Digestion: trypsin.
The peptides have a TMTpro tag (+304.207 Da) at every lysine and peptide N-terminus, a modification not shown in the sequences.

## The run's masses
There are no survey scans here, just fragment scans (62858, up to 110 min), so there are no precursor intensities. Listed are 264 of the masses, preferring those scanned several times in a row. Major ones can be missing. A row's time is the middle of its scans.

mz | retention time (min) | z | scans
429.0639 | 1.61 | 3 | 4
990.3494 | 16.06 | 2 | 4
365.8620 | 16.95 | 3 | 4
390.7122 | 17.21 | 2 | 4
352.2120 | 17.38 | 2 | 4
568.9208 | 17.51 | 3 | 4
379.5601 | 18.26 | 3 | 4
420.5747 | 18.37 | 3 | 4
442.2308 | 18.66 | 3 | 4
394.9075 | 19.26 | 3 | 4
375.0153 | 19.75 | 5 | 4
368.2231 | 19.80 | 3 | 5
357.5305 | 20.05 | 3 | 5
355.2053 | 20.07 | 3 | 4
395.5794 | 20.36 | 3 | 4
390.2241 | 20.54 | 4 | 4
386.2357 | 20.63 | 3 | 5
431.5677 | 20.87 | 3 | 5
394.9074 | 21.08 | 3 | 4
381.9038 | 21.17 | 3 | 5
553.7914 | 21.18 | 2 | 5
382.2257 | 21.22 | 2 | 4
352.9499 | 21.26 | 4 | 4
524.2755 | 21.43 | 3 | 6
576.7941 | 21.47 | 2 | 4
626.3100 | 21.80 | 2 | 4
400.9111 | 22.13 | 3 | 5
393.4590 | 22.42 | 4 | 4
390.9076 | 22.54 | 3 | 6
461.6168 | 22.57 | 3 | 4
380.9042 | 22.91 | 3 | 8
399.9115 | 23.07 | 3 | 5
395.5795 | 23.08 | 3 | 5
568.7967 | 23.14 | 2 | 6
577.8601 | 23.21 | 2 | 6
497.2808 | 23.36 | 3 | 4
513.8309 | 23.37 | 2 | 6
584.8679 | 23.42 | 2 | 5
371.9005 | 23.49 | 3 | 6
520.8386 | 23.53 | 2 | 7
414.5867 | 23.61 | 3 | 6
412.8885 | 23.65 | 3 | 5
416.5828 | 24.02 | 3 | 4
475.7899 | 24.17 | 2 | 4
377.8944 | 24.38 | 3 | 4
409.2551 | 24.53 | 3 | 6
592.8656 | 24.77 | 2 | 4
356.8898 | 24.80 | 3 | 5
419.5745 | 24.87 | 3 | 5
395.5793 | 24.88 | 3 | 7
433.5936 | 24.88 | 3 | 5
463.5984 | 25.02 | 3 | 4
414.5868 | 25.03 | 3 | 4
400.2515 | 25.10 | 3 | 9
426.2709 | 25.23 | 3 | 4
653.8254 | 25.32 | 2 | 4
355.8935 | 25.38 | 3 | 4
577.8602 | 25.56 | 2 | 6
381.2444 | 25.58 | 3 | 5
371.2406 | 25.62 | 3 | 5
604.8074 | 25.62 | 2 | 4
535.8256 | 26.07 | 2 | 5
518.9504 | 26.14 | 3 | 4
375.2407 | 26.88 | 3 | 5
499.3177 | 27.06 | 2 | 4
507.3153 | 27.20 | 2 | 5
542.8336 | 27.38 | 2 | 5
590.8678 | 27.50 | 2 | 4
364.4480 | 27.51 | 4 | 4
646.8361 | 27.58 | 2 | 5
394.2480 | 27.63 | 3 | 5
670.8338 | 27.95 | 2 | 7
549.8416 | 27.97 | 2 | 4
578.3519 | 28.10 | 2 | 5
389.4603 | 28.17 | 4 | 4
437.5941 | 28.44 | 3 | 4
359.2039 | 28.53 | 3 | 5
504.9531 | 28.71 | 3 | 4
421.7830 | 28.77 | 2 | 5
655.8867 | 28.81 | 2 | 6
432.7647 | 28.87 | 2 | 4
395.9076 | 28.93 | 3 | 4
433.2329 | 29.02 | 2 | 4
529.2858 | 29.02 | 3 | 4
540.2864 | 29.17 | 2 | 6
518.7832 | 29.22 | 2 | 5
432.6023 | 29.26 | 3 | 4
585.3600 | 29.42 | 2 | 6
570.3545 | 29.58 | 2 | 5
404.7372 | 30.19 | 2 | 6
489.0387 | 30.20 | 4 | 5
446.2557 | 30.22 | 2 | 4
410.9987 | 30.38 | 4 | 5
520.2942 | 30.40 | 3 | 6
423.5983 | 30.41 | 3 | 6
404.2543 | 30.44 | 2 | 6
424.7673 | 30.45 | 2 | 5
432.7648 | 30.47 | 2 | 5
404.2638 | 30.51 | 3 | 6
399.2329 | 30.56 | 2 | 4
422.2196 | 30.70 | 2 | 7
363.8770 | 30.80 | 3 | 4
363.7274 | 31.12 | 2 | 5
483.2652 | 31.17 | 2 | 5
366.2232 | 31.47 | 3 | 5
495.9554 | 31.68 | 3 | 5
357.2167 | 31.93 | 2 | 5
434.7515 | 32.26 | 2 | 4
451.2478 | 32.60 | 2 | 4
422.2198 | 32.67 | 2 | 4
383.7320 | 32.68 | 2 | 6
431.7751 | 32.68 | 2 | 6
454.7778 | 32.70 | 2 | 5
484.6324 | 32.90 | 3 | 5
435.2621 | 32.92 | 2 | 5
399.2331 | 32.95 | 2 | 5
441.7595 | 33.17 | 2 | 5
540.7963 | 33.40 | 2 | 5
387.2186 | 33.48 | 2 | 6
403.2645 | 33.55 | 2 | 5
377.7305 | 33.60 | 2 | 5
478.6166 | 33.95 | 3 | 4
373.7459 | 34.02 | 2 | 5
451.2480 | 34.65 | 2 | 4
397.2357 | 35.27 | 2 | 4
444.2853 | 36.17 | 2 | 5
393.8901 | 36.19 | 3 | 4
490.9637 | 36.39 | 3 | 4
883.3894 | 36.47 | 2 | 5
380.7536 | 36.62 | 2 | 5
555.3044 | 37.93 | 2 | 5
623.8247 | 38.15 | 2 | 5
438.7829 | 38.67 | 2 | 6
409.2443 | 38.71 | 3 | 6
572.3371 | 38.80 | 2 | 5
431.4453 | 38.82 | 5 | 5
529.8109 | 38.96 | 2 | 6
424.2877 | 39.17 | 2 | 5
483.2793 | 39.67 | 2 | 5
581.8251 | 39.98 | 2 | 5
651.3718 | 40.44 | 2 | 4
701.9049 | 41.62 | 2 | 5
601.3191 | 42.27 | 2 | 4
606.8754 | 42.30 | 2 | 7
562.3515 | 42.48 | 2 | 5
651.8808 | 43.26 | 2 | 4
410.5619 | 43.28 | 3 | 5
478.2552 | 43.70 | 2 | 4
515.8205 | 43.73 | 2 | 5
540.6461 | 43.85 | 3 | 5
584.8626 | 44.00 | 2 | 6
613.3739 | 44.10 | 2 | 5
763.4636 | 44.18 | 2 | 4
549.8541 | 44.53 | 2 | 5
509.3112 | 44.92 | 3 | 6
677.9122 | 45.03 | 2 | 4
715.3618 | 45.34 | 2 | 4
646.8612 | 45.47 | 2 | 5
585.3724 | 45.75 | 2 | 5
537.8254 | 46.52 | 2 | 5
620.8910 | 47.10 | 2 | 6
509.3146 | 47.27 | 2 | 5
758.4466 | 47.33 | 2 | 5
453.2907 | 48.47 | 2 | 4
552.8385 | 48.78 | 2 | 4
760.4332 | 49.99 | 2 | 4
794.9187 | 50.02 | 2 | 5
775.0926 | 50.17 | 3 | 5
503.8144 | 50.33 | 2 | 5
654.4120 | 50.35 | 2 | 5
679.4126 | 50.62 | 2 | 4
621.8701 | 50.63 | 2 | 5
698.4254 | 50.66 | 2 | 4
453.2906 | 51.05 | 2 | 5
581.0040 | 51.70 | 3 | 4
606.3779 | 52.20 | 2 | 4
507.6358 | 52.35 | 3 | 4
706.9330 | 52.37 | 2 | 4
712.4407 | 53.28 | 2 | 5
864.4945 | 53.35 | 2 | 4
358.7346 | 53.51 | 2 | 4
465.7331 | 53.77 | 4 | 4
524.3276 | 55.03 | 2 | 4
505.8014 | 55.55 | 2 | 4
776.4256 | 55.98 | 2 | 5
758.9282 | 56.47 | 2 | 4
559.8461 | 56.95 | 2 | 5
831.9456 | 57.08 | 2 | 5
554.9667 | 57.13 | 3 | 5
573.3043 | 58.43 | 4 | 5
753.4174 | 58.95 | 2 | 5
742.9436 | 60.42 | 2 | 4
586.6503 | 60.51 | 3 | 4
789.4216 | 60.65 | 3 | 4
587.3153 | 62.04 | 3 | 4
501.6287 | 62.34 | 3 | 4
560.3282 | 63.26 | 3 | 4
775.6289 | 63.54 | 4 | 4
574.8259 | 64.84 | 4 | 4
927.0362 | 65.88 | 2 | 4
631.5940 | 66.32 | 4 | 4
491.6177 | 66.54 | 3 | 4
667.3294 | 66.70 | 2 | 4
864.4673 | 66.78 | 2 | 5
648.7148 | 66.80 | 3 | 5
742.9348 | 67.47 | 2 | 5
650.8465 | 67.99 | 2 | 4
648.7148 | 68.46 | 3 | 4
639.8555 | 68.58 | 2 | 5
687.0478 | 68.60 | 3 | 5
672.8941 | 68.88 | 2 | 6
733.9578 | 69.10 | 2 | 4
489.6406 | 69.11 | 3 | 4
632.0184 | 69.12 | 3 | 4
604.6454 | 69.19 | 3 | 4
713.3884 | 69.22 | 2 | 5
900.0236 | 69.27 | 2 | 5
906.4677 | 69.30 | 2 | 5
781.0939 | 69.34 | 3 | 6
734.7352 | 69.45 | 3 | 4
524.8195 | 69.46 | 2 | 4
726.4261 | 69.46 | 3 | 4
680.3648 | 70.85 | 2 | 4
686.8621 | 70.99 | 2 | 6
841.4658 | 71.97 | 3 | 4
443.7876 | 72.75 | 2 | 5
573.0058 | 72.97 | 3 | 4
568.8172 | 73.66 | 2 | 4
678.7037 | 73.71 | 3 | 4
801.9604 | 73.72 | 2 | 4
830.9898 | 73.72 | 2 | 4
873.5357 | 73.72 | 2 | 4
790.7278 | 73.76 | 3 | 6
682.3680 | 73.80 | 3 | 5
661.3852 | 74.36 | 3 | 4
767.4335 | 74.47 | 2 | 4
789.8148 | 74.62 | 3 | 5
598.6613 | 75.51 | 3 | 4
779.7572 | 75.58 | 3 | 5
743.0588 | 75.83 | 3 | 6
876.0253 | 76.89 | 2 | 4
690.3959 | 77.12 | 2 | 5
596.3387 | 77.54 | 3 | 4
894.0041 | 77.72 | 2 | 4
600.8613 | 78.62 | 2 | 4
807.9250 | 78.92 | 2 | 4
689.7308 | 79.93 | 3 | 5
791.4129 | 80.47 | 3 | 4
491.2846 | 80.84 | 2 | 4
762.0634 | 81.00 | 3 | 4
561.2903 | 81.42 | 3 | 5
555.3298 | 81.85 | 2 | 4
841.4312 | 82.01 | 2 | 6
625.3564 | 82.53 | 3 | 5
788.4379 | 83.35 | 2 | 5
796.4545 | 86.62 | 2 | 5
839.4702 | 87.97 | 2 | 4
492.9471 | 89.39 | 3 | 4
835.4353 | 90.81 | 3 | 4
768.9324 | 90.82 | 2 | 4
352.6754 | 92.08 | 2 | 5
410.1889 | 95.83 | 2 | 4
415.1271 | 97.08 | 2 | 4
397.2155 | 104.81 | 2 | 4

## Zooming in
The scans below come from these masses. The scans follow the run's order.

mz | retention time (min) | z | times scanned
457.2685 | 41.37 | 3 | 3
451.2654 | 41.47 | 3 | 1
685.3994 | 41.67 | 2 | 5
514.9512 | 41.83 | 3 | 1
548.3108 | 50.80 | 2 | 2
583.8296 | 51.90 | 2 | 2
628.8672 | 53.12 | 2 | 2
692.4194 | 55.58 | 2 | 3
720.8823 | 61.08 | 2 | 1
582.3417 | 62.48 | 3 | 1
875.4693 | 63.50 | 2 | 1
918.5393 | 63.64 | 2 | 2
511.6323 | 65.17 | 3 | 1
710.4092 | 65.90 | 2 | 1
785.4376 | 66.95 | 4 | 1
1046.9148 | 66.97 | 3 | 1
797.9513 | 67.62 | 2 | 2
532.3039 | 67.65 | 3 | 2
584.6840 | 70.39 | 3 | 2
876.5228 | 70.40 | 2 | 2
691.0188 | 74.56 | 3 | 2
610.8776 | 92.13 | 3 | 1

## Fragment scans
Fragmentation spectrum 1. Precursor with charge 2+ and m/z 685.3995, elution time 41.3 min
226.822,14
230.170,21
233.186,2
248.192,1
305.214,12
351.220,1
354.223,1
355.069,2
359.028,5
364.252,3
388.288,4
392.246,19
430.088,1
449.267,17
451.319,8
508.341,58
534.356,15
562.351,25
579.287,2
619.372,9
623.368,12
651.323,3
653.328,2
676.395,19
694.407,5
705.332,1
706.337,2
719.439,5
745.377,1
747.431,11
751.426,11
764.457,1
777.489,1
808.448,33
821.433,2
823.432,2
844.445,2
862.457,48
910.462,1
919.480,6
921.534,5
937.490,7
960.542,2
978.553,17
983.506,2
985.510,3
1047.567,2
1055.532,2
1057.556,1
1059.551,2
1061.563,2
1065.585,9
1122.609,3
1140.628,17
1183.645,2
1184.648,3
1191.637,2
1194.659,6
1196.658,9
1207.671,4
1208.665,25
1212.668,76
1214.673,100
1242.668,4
Proposed peptides: {"SGIGGADGK": "99%"}
Annotated peaks:
  508.341 y2
  862.457 b7
  808.448 y6
  562.351 b3
  392.246 b1
  676.395 b5
  449.267 b2
  978.553 y8
  534.356 a3
  623.368 y3
  305.214 whole tag
  751.426 y5
  747.431 b6
  619.372 b4
  451.319 y1
  919.480 b8
  719.439 a6
  921.534 y7
  694.407 y4
  364.252 a1
  844.445 b7-H2O
  960.542 y8-H2O

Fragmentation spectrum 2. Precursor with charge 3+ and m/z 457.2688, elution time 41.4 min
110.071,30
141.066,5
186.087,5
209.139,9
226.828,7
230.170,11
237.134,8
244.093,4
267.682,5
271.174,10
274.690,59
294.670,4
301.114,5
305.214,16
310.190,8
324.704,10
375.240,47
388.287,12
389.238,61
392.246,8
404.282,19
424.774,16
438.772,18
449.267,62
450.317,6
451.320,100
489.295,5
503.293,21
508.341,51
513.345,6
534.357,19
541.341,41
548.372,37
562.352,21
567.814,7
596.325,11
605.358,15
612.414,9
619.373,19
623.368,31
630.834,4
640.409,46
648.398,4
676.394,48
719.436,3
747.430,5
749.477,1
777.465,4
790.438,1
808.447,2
The same neutral mass as scan 1, at another charge and at about the same time. Recurring here: scan 1's b3, b4, b5, b6, y1, y2, y3 and y6.
Proposed peptides: {"SGIGGADGK": "99%"}
Annotated peaks:
  451.320 y1
  449.267 b2
  508.341 y2
  676.394 b5
  623.368 y3
  562.352 b3
  534.357 a3
  619.373 b4
  305.214 whole tag
  605.358 y3-H2O
  392.246 b1
  186.087 internal GGA
  747.430 b6
  301.114 internal GGAD
  648.398 a5
  244.093 internal GAD
  719.436 a6
  808.447 y6
  790.438 y6-H2O

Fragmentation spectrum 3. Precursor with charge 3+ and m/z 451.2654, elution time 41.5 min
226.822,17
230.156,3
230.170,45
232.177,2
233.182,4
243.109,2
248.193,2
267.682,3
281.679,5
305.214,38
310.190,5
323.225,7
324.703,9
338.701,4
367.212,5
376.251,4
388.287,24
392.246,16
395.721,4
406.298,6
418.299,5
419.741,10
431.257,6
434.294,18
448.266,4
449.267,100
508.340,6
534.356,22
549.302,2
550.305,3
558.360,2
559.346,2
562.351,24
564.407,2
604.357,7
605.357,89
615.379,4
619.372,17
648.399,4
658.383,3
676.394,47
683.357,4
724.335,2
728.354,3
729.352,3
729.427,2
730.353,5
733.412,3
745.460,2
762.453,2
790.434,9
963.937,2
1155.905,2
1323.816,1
Against scan 1, this peptide measures about 18.01 Da lighter. The peaks in common include that scan's b1, b2, b3, b4, b5 and y2. Moved by the same mass: that scan's y3 to 605.357, y5 to 733.412, y6 to 790.434.
Proposed peptides: {"SGIGGAD(-h2o)GK": "90%"}
Annotated peaks:
  449.267 b2
  605.357 y3
  676.394 b5
  305.214 whole tag
  562.351 b3
  534.356 a3
  434.294 y1-NH3
  619.372 b4
  392.246 b1
  790.434 y6
  431.257 b2-H2O
  508.340 y2
  367.212 y5 2+
  395.721 y6 2+
  338.701 y4 2+
  648.399 a5
  733.412 y5
  658.383 b5-H2O
  729.427 b6-H2O

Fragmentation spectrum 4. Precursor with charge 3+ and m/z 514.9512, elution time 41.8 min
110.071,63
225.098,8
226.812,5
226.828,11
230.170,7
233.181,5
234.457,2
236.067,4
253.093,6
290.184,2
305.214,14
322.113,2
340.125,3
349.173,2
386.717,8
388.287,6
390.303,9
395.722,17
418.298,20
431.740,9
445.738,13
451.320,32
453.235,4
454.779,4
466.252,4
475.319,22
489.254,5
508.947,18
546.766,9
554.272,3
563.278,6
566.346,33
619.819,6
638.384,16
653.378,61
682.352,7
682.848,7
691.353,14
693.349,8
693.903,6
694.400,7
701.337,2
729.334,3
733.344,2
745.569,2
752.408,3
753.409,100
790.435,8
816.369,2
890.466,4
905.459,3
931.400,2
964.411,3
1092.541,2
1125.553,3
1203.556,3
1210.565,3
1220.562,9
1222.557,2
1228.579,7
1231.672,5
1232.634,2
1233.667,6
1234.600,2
Proposed peptides: {"IGYDHSDK": "99%"}
Annotated peaks:
  753.409 b4
  110.071 imm H
  653.378 y3
  566.346 y2
  451.320 y1
  475.319 b2
  418.298 b1
  508.947 precursor-H2O 3+
  395.722 y4 2+
  638.384 b3
  305.214 whole tag
  445.738 b5 2+
  546.766 b7 2+
  390.303 a1
  225.098 internal HS
  386.717 y4-H2O 2+
  790.435 y4
  563.278 y7 2+
  253.093 internal DH
  489.254 b6 2+
  890.466 b5
  453.235 y5 2+
  1125.553 y7
  905.459 y5
  554.272 y7-H2O 2+
  340.125 internal DHS
  322.113 internal DHS-H2O

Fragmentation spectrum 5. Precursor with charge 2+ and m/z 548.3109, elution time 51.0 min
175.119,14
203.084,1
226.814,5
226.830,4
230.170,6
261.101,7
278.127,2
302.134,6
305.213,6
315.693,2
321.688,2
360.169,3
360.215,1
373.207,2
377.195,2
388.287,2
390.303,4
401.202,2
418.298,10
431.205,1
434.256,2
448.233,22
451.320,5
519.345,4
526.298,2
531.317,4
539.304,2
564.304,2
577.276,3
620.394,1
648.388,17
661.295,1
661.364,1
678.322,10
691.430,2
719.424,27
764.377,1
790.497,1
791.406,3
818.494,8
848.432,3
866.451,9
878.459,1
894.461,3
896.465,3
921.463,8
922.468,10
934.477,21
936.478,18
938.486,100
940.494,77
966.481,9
Proposed peptides: not identified

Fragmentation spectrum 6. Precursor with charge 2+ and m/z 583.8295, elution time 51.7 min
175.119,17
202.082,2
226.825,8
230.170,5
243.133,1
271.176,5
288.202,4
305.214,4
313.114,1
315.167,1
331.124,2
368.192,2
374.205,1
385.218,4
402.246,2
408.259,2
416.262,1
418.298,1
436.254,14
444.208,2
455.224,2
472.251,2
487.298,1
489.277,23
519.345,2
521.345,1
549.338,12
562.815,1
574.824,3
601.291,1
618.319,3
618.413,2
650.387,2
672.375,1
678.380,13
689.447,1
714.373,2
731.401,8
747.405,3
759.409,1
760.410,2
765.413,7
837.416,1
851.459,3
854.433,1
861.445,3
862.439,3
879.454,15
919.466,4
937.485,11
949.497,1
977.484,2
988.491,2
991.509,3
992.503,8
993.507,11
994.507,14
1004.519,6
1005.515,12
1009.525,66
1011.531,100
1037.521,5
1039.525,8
Proposed peptides: {"MIESNLR": "99%"}
Annotated peaks:
  489.277 y4
  175.119 y1
  879.454 b5
  436.254 b1
  678.380 b3
  549.338 b2
  731.401 y6
  765.413 b4
  271.176 y2-NH3
  385.218 y3-NH3
  288.202 y2
  305.214 whole tag
  618.319 y5
  574.824 precursor-H2O 2+
  747.405 b4-H2O
  851.459 a5
  861.445 b5-H2O
  472.251 y4-NH3
  408.259 a1
  402.246 y3
  331.124 internal ESN
  650.387 a3
  444.208 internal IESN
  714.373 y6-NH3
  521.345 a2
  313.114 internal ESN-H2O
  315.167 internal SNL
  601.291 y5-NH3
Likely co-fragmented peptide: ITVAGGGESGQAGAIR, 3+, precursor 583.32. Ions: y4 416.262, y5 487.298, b2 519.345, b3 618.413, y7 672.375, b4 689.447, y8 759.409

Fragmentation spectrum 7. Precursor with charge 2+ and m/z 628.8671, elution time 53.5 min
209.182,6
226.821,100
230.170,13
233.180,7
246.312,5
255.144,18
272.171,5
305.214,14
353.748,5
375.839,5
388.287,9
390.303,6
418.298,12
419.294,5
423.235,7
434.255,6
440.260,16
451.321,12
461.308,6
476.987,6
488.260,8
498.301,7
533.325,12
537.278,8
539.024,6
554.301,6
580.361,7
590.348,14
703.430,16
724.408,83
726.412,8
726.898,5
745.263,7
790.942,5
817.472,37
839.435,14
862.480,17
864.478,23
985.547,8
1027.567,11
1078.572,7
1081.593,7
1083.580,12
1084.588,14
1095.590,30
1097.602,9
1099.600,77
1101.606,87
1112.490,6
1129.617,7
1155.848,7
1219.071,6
Proposed peptides: {"LDGINPAPR": "99%"}
Annotated peaks:
  724.408 y7
  817.472 b5
  255.144 y2-NH3
  440.260 y4
  703.430 b4
  590.348 b3
  305.214 whole tag
  839.435 y8
  418.298 b1
  533.325 b2
  537.278 y5-NH3
  423.235 y4-NH3
  554.301 y5
  390.303 a1
  272.171 y2

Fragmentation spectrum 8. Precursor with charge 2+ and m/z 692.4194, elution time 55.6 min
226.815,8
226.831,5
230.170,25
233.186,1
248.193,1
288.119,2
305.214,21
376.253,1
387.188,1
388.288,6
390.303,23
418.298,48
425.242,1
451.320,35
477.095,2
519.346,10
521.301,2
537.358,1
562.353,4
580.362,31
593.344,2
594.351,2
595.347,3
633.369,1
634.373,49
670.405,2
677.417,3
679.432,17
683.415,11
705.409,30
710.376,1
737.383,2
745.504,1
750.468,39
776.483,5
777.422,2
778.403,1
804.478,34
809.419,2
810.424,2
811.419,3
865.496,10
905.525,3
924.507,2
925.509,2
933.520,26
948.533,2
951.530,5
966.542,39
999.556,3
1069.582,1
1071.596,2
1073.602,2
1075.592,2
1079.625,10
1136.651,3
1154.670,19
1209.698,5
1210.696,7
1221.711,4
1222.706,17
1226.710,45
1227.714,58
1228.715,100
Proposed peptides: {"ITDAVEK": "95%"}
Annotated peaks:
  634.373 b3
  418.298 b1
  966.542 y6
  750.468 y4
  451.320 y1
  804.478 b5
  580.362 y2
  705.409 b4
  933.520 b6
  390.303 a1
  305.214 whole tag
  679.432 y3
  683.415 precursor-H2O 2+
  519.346 b2
  865.496 y5
  776.483 a5
  562.353 y2-H2O
  677.417 a4
  905.525 a6
  948.533 y6-H2O
  288.119 internal TDA
  387.188 internal TDAV

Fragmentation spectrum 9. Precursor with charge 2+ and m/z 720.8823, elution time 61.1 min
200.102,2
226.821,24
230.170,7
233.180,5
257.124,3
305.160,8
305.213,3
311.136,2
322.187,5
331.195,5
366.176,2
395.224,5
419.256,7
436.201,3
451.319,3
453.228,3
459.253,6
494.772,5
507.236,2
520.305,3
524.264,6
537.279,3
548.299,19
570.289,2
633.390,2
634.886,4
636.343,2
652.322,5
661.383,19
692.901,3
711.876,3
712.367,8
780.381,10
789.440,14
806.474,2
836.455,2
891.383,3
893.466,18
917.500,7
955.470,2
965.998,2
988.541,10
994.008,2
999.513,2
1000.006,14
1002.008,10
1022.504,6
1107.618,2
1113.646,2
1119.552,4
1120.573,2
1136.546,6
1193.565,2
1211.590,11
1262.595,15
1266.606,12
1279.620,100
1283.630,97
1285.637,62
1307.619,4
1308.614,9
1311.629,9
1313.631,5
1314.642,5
Proposed peptides: {"NEIQQAMFR": "99%"}
Annotated peaks:
  661.383 b3
  548.299 b2
  893.466 y7
  789.440 b4
  988.541 b6
  780.381 y6
  712.367 precursor-NH3 2+
  305.160 y2-NH3
  419.256 b1
  917.500 b5
  524.264 y4
  1022.504 y8
  652.322 y5
  322.187 y2
  711.876 precursor-H2O 2+
  520.305 a2
  453.228 y3
  305.213 whole tag
  436.201 y3-NH3
  633.390 a3
  507.236 y4-NH3

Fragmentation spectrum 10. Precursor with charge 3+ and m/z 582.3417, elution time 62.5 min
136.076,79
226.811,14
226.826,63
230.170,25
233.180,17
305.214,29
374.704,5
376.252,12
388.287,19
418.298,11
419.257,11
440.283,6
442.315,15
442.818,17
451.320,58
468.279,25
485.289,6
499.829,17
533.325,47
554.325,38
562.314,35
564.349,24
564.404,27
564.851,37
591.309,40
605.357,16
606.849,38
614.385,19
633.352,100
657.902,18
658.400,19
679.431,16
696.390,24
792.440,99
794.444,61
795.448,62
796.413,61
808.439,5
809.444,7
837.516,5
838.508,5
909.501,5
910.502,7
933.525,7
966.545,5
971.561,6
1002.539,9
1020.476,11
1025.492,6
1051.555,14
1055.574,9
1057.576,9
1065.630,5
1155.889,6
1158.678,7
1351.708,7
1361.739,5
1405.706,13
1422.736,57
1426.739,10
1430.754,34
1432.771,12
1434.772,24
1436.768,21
Proposed peptides: {"LDYVRDDIK": "98%"}
Annotated peaks:
  136.076 imm Y
  451.320 y1
  533.325 b2
  591.309 b7 2+
  606.849 y7 2+
  305.214 whole tag
  564.404 y2
  696.390 b3
  679.431 y3
  418.298 b1
  933.525 y5-NH3
Likely co-fragmented peptide: AEGAYLTSVEDKK, 4+, precursor 581.59. Ions: b3 562.314, b4 633.352, b5 796.413, b6 909.501

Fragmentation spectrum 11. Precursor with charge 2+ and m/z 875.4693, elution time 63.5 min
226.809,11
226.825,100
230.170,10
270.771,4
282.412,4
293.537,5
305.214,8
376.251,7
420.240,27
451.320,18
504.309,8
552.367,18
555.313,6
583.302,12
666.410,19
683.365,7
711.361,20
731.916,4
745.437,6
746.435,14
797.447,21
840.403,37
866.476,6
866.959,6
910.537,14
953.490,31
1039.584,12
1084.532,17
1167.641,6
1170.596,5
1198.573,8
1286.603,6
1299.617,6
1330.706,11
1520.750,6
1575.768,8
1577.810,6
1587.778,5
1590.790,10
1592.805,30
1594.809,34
Proposed peptides: {"DYQELMNTK": "99%"}
Annotated peaks:
  840.403 b4
  953.490 b5
  420.240 b1
  797.447 y4
  711.361 b3
  666.410 y3
  552.367 y2
  451.320 y1
  1084.532 b6
  910.537 y5
  583.302 b2
  1039.584 y6
  1330.706 y8
  1198.573 b7
  305.214 whole tag
  683.365 a3
  866.476 precursor-H2O 2+
  866.959 precursor-NH3 2+
  1299.617 b8
  1167.641 y7
  555.313 a2

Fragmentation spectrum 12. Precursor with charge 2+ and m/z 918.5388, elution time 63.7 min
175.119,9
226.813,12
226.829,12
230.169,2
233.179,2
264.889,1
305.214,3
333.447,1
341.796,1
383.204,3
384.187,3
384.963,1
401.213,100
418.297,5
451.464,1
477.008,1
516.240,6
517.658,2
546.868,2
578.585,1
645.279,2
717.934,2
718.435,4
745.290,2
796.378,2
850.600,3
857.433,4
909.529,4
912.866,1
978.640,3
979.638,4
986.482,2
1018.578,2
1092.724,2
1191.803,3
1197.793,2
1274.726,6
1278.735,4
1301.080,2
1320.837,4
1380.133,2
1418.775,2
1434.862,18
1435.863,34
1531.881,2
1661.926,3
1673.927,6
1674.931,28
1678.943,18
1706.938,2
Proposed peptides: {"IKELVEDPER": "99%"}
Annotated peaks:
  401.213 y3
  1435.863 b7
  175.119 y1
  516.240 y4
  418.297 b1
  718.435 b7 2+
  857.433 y7
  1320.837 b6
  909.529 precursor-H2O 2+
  979.638 b3
  384.187 y3-NH3
  305.214 whole tag
  383.204 y3-H2O
  1191.803 b5
  850.600 b2
  1092.724 b4
  986.482 y8
  1418.775 y9
  645.279 y5

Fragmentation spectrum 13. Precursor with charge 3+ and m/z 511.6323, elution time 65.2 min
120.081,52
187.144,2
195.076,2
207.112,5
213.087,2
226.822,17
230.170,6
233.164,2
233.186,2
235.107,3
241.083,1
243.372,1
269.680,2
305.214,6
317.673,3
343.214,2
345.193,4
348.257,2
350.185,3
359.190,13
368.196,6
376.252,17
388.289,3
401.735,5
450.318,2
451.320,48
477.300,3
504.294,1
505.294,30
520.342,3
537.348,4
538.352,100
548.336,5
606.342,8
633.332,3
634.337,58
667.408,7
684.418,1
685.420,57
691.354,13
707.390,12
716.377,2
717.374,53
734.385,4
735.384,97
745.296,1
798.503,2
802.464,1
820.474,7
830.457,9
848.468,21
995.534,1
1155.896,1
Proposed peptides: {"AEETIFSK": "99%"}
Annotated peaks:
  538.352 y2
  735.384 b4
  634.337 b3
  685.420 y3
  717.374 b4-H2O
  120.081 imm F
  451.320 y1
  505.294 b2
  848.468 b5
  376.252 b1
  707.390 a4
  830.457 b5-H2O
  606.342 a3
  820.474 a5
  667.408 y3-H2O
  305.214 whole tag
  207.112 internal FS-CO
  235.107 internal FS
  520.342 y2-H2O
  477.300 a2
  269.680 y2 2+
  348.257 a1
  798.503 y4
  343.214 y3 2+
  995.534 b6

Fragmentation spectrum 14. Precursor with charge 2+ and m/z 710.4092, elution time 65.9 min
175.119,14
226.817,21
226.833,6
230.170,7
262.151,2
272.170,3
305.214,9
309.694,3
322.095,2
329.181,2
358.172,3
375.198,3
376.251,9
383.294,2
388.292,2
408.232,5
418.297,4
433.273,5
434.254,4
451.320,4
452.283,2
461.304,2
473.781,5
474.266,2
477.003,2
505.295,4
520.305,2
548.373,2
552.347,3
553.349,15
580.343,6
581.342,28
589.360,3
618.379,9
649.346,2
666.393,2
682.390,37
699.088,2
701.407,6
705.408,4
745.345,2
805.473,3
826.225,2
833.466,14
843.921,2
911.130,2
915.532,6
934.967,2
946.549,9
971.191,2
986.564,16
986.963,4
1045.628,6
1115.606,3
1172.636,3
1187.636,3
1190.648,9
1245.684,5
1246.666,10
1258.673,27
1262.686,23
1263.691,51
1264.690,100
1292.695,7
Proposed peptides: {"EALSQLVAER": "99%"}
Annotated peaks:
  986.564 y9
  833.466 b5
  175.119 y1
  618.379 b3
  305.214 whole tag
  946.549 b6
  701.407 precursor-H2O 2+
  1045.628 b7
  915.532 y8
  1245.684 b9
  505.295 b2
  434.254 b1
  705.408 b4
  358.172 y3-NH3
  375.198 y3
  805.473 a5
  474.266 y4

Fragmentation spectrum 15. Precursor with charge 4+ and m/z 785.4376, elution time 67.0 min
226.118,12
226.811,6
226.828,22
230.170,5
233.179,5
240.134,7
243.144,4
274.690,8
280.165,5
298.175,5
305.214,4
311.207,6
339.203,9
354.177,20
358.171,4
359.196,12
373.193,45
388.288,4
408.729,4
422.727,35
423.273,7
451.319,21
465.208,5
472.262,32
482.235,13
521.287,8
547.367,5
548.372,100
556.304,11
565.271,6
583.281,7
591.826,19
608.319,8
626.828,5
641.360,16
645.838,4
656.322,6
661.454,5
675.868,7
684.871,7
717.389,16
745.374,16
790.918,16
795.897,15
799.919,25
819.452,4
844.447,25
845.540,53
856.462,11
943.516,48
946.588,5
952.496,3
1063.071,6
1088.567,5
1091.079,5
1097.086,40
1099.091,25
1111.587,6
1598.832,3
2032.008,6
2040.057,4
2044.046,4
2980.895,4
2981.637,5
Proposed peptides: {"TDSHVVPAAVSTELPQQQTPSLPK": "99%"}
Annotated peaks:
  548.372 y2
  845.540 y5
  943.516 b6
  373.193 b4 2+
  422.727 b5 2+
  472.262 b6 2+
  799.919 b13 2+
  844.447 b5
  451.319 y1
  354.177 internal PQQ
  591.826 b9 2+
  717.389 a4
  641.360 b10 2+
  745.374 b4
  790.918 b13-H2O 2+
  482.235 internal PQQQ
  226.118 internal PQ
  556.304 b8 2+
  856.462 b14 2+
  339.203 internal LPQ
  274.690 y2 2+
  521.287 b2
  608.319 b3
  423.273 y5 2+
  684.871 b11 2+
  240.134 internal PAA
  583.281 internal PQQQT
  675.868 b11-H2O 2+
  946.588 y6
  1088.567 b18-NH3 2+
  661.454 y3
  280.165 internal PSL-H2O
  298.175 internal PSL
  305.214 whole tag
  358.171 internal QQT
  1598.832 b13

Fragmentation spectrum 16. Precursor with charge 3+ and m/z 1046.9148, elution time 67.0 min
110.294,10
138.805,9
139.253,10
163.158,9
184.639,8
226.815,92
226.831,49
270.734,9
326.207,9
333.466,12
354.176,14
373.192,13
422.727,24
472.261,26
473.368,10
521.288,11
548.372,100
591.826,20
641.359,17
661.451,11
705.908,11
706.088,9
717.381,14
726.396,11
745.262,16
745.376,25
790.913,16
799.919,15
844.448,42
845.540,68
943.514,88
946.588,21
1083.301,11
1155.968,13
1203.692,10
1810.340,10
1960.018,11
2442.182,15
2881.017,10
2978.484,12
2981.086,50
The same neutral mass as scan 15, in a different charge state and at about the same time. Recurring here: scan 15's b6 2+, b9 2+, b10 2+, b13 2+, y2, y3, y5 and y6.
Proposed peptides: {"TDSHVVPAAVSTELPQQQTPSLPK": "90%"}
Annotated peaks:
  548.372 y2
  943.514 b6
  845.540 y5
  844.448 b5
  472.261 b6 2+
  745.376 b4
  422.727 b5 2+
  946.588 y6
  591.826 b9 2+
  641.359 b10 2+
  790.913 b13-H2O 2+
  799.919 b13 2+
  717.381 a4
  354.176 internal PQQ
  373.192 b4 2+
  521.288 b2
  661.451 y3
  726.396 b12-H2O 2+

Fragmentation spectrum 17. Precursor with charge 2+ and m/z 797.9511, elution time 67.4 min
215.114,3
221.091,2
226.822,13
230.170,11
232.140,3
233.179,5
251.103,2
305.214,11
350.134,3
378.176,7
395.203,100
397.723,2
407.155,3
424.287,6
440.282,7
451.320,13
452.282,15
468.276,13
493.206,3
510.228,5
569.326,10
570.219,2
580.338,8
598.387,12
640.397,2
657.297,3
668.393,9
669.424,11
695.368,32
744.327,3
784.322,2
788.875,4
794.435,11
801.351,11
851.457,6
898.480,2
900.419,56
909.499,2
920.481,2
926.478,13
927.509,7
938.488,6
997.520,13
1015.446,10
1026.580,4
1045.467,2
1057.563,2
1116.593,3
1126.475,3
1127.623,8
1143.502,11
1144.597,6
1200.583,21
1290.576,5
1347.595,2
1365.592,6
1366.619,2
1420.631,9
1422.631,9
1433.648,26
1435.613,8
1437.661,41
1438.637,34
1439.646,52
Proposed peptides: {"YTVEEAFK": "99%"}
Annotated peaks:
  451.320 y1
  468.276 b1
  926.478 b5
  997.520 b6
  598.387 y2
  305.214 whole tag
  669.424 y3
  569.326 b2
  668.393 b3
  1127.623 y7
  927.509 y5
  440.282 a1
  1026.580 y6
  909.499 y5-H2O
  898.480 a5
  640.397 a3
Likely co-fragmented peptide: FQDVGSFDYGR, 2+, precursor 797.89. Ions: y2 232.140, y3 395.203, y4 510.228, b2 580.338, y5 657.297, b3 695.368, y6 744.327, b4 794.435, y7 801.351, b5 851.457, y8 900.419, b6 938.488, y9 1015.446, y10 1143.502, b8 1200.583

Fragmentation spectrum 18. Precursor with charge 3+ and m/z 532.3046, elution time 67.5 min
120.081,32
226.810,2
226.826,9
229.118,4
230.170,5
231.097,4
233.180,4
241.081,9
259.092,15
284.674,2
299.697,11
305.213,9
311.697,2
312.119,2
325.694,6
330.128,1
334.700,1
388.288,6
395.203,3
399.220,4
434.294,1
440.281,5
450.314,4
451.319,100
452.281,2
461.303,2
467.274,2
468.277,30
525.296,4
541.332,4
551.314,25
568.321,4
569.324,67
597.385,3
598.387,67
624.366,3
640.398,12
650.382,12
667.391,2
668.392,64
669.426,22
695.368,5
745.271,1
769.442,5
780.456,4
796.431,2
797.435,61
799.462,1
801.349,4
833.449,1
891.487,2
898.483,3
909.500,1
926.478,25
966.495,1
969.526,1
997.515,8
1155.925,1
Same neutral mass as scan 17, at another charge and at about the same time. Recurring here: that scan's b1, b2, b3, b5, b6, y1, y2 and y3.
Proposed peptides: {"YTVEEAFK": "99%"}
Annotated peaks:
  451.319 y1
  598.387 y2
  569.324 b2
  668.392 b3
  797.435 b4
  120.081 imm F
  468.277 b1
  926.478 b5
  551.314 b2-H2O
  669.426 y3
  259.092 internal EE
  640.398 a3
  650.382 b3-H2O
  299.697 y2 2+
  241.081 internal EE-H2O
  305.213 whole tag
  997.515 b6
  440.281 a1
  769.442 a4
  541.332 a2
  229.118 internal VE
  780.456 y4-H2O
  231.097 internal EE-CO
  898.483 a5
  312.119 internal EEA-H2O
  909.500 y5-H2O
  434.294 y1-NH3
  330.128 internal EEA

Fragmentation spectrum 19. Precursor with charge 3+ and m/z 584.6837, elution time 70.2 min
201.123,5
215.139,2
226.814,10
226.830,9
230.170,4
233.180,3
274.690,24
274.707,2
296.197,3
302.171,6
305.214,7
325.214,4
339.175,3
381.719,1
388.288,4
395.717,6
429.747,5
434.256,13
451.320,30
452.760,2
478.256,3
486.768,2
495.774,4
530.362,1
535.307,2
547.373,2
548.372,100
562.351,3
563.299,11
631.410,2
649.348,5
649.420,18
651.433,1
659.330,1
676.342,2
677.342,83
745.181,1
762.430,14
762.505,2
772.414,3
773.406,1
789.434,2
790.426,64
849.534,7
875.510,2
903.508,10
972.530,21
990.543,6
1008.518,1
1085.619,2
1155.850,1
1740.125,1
Proposed peptides: {"EENLISITPK": "99%"}
Annotated peaks:
  548.372 y2
  677.342 b3
  790.426 b4
  451.320 y1
  274.690 y2 2+
  972.530 b6-H2O
  649.420 y3
  762.430 a4
  434.256 b1
  563.299 b2
  903.508 b5
  849.534 y5
  305.214 whole tag
  990.543 b6
  302.171 internal SIT
  649.348 a3
  201.123 internal IS
  325.214 y3 2+
  772.414 b4-H2O
  215.139 internal IT
  1085.619 b7-H2O
  631.410 y3-H2O
  875.510 a5
  535.307 a2
  762.505 y4
  530.362 y2-H2O
  659.330 b3-H2O
  773.406 b4-NH3

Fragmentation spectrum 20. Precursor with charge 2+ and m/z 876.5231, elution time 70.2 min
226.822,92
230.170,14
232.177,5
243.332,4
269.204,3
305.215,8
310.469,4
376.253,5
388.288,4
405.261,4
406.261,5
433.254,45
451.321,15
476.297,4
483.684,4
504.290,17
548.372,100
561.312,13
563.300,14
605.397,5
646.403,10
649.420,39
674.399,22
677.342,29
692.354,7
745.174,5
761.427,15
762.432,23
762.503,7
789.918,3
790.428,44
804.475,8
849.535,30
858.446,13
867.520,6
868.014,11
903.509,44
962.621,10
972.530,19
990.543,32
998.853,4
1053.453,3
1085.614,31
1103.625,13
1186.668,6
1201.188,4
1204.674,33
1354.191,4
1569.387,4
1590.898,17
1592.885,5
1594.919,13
The same neutral mass as scan 19, at another charge and at about the same time. The peaks in common include scan 19's b4, b5, b6, y1, y2, y3, y4 and y5.
Proposed peptides: {"EENLISITPK": "99%"}
Annotated peaks:
  548.372 y2
  903.509 b5
  790.428 b4
  649.420 y3
  1204.674 b8
  990.543 b6
  1085.614 b7-H2O
  849.535 y5
  677.342 b3
  762.432 a4
  972.530 b6-H2O
  451.321 y1
  563.300 b2
  1103.625 b7
  868.014 precursor-NH3 2+
  962.621 y6
  305.215 whole tag
  762.503 y4
  867.520 precursor-H2O 2+
  1186.668 b8-H2O
  406.261 a1

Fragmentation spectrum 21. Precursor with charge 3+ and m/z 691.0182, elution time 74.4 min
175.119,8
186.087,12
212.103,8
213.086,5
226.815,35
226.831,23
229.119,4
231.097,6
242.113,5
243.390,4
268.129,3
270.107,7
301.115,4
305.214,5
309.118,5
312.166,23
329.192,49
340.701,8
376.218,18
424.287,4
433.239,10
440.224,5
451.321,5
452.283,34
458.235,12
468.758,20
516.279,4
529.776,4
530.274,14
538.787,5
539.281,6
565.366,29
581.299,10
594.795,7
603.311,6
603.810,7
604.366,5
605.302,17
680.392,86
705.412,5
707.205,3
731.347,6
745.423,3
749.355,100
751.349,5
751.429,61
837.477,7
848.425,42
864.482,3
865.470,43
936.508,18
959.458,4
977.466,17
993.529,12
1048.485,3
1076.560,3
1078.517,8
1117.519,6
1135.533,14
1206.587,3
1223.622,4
Proposed peptides: {"FLDANAGTEVGSFEPGR": "99%"}
Annotated peaks:
  749.355 y7
  680.392 b3
  751.429 b4
  329.192 y3
  865.470 b5
  848.425 y8
  452.283 b1
  565.366 b2
  312.166 y3-NH3
  936.508 b6
  977.466 y9
  605.302 y5
  1135.533 y11
  458.235 y4
  186.087 internal AN
  993.529 b7
  1078.517 y10
  175.119 y1
  837.477 a5
  1117.519 y11-H2O
  231.097 internal TE
  731.347 y7-H2O
  305.214 whole tag
  213.086 internal TE-H2O
  440.224 y4-H2O
  301.115 internal DAN
  959.458 y9-H2O
  424.287 a1
  229.119 internal LD
  1223.622 b9
  1076.560 b8-H2O

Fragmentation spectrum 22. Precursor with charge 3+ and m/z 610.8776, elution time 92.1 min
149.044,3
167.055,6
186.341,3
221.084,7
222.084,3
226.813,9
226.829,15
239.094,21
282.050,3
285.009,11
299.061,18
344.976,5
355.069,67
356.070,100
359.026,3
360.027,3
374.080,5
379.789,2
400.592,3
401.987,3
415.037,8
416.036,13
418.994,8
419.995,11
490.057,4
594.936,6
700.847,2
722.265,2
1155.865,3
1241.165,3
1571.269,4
Proposed peptides: not identified

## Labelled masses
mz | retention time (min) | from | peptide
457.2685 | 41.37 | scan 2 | SGIGGADGK
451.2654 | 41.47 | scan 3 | SGIGGAD(-h2o)GK
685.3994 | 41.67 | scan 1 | SGIGGADGK
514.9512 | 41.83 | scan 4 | IGYDHSDK
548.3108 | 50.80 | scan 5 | unknown
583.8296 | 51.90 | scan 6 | MIESNLR
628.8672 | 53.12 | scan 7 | LDGINPAPR
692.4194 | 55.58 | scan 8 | ITDAVEK
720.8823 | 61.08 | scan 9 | NEIQQAMFR
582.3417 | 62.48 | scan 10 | LDYVRDDIK
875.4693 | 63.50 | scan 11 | DYQELMNTK
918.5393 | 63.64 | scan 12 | IKELVEDPER
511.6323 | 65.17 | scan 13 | AEETIFSK
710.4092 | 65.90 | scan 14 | EALSQLVAER
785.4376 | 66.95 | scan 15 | TDSHVVPAAVSTELPQQQTPSLPK
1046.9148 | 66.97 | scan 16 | TDSHVVPAAVSTELPQQQTPSLPK
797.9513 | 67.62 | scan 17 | YTVEEAFK
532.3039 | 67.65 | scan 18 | YTVEEAFK
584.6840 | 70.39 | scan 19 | EENLISITPK
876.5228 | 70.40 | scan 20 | EENLISITPK
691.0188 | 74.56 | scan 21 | FLDANAGTEVGSFEPGR
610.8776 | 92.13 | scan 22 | unknown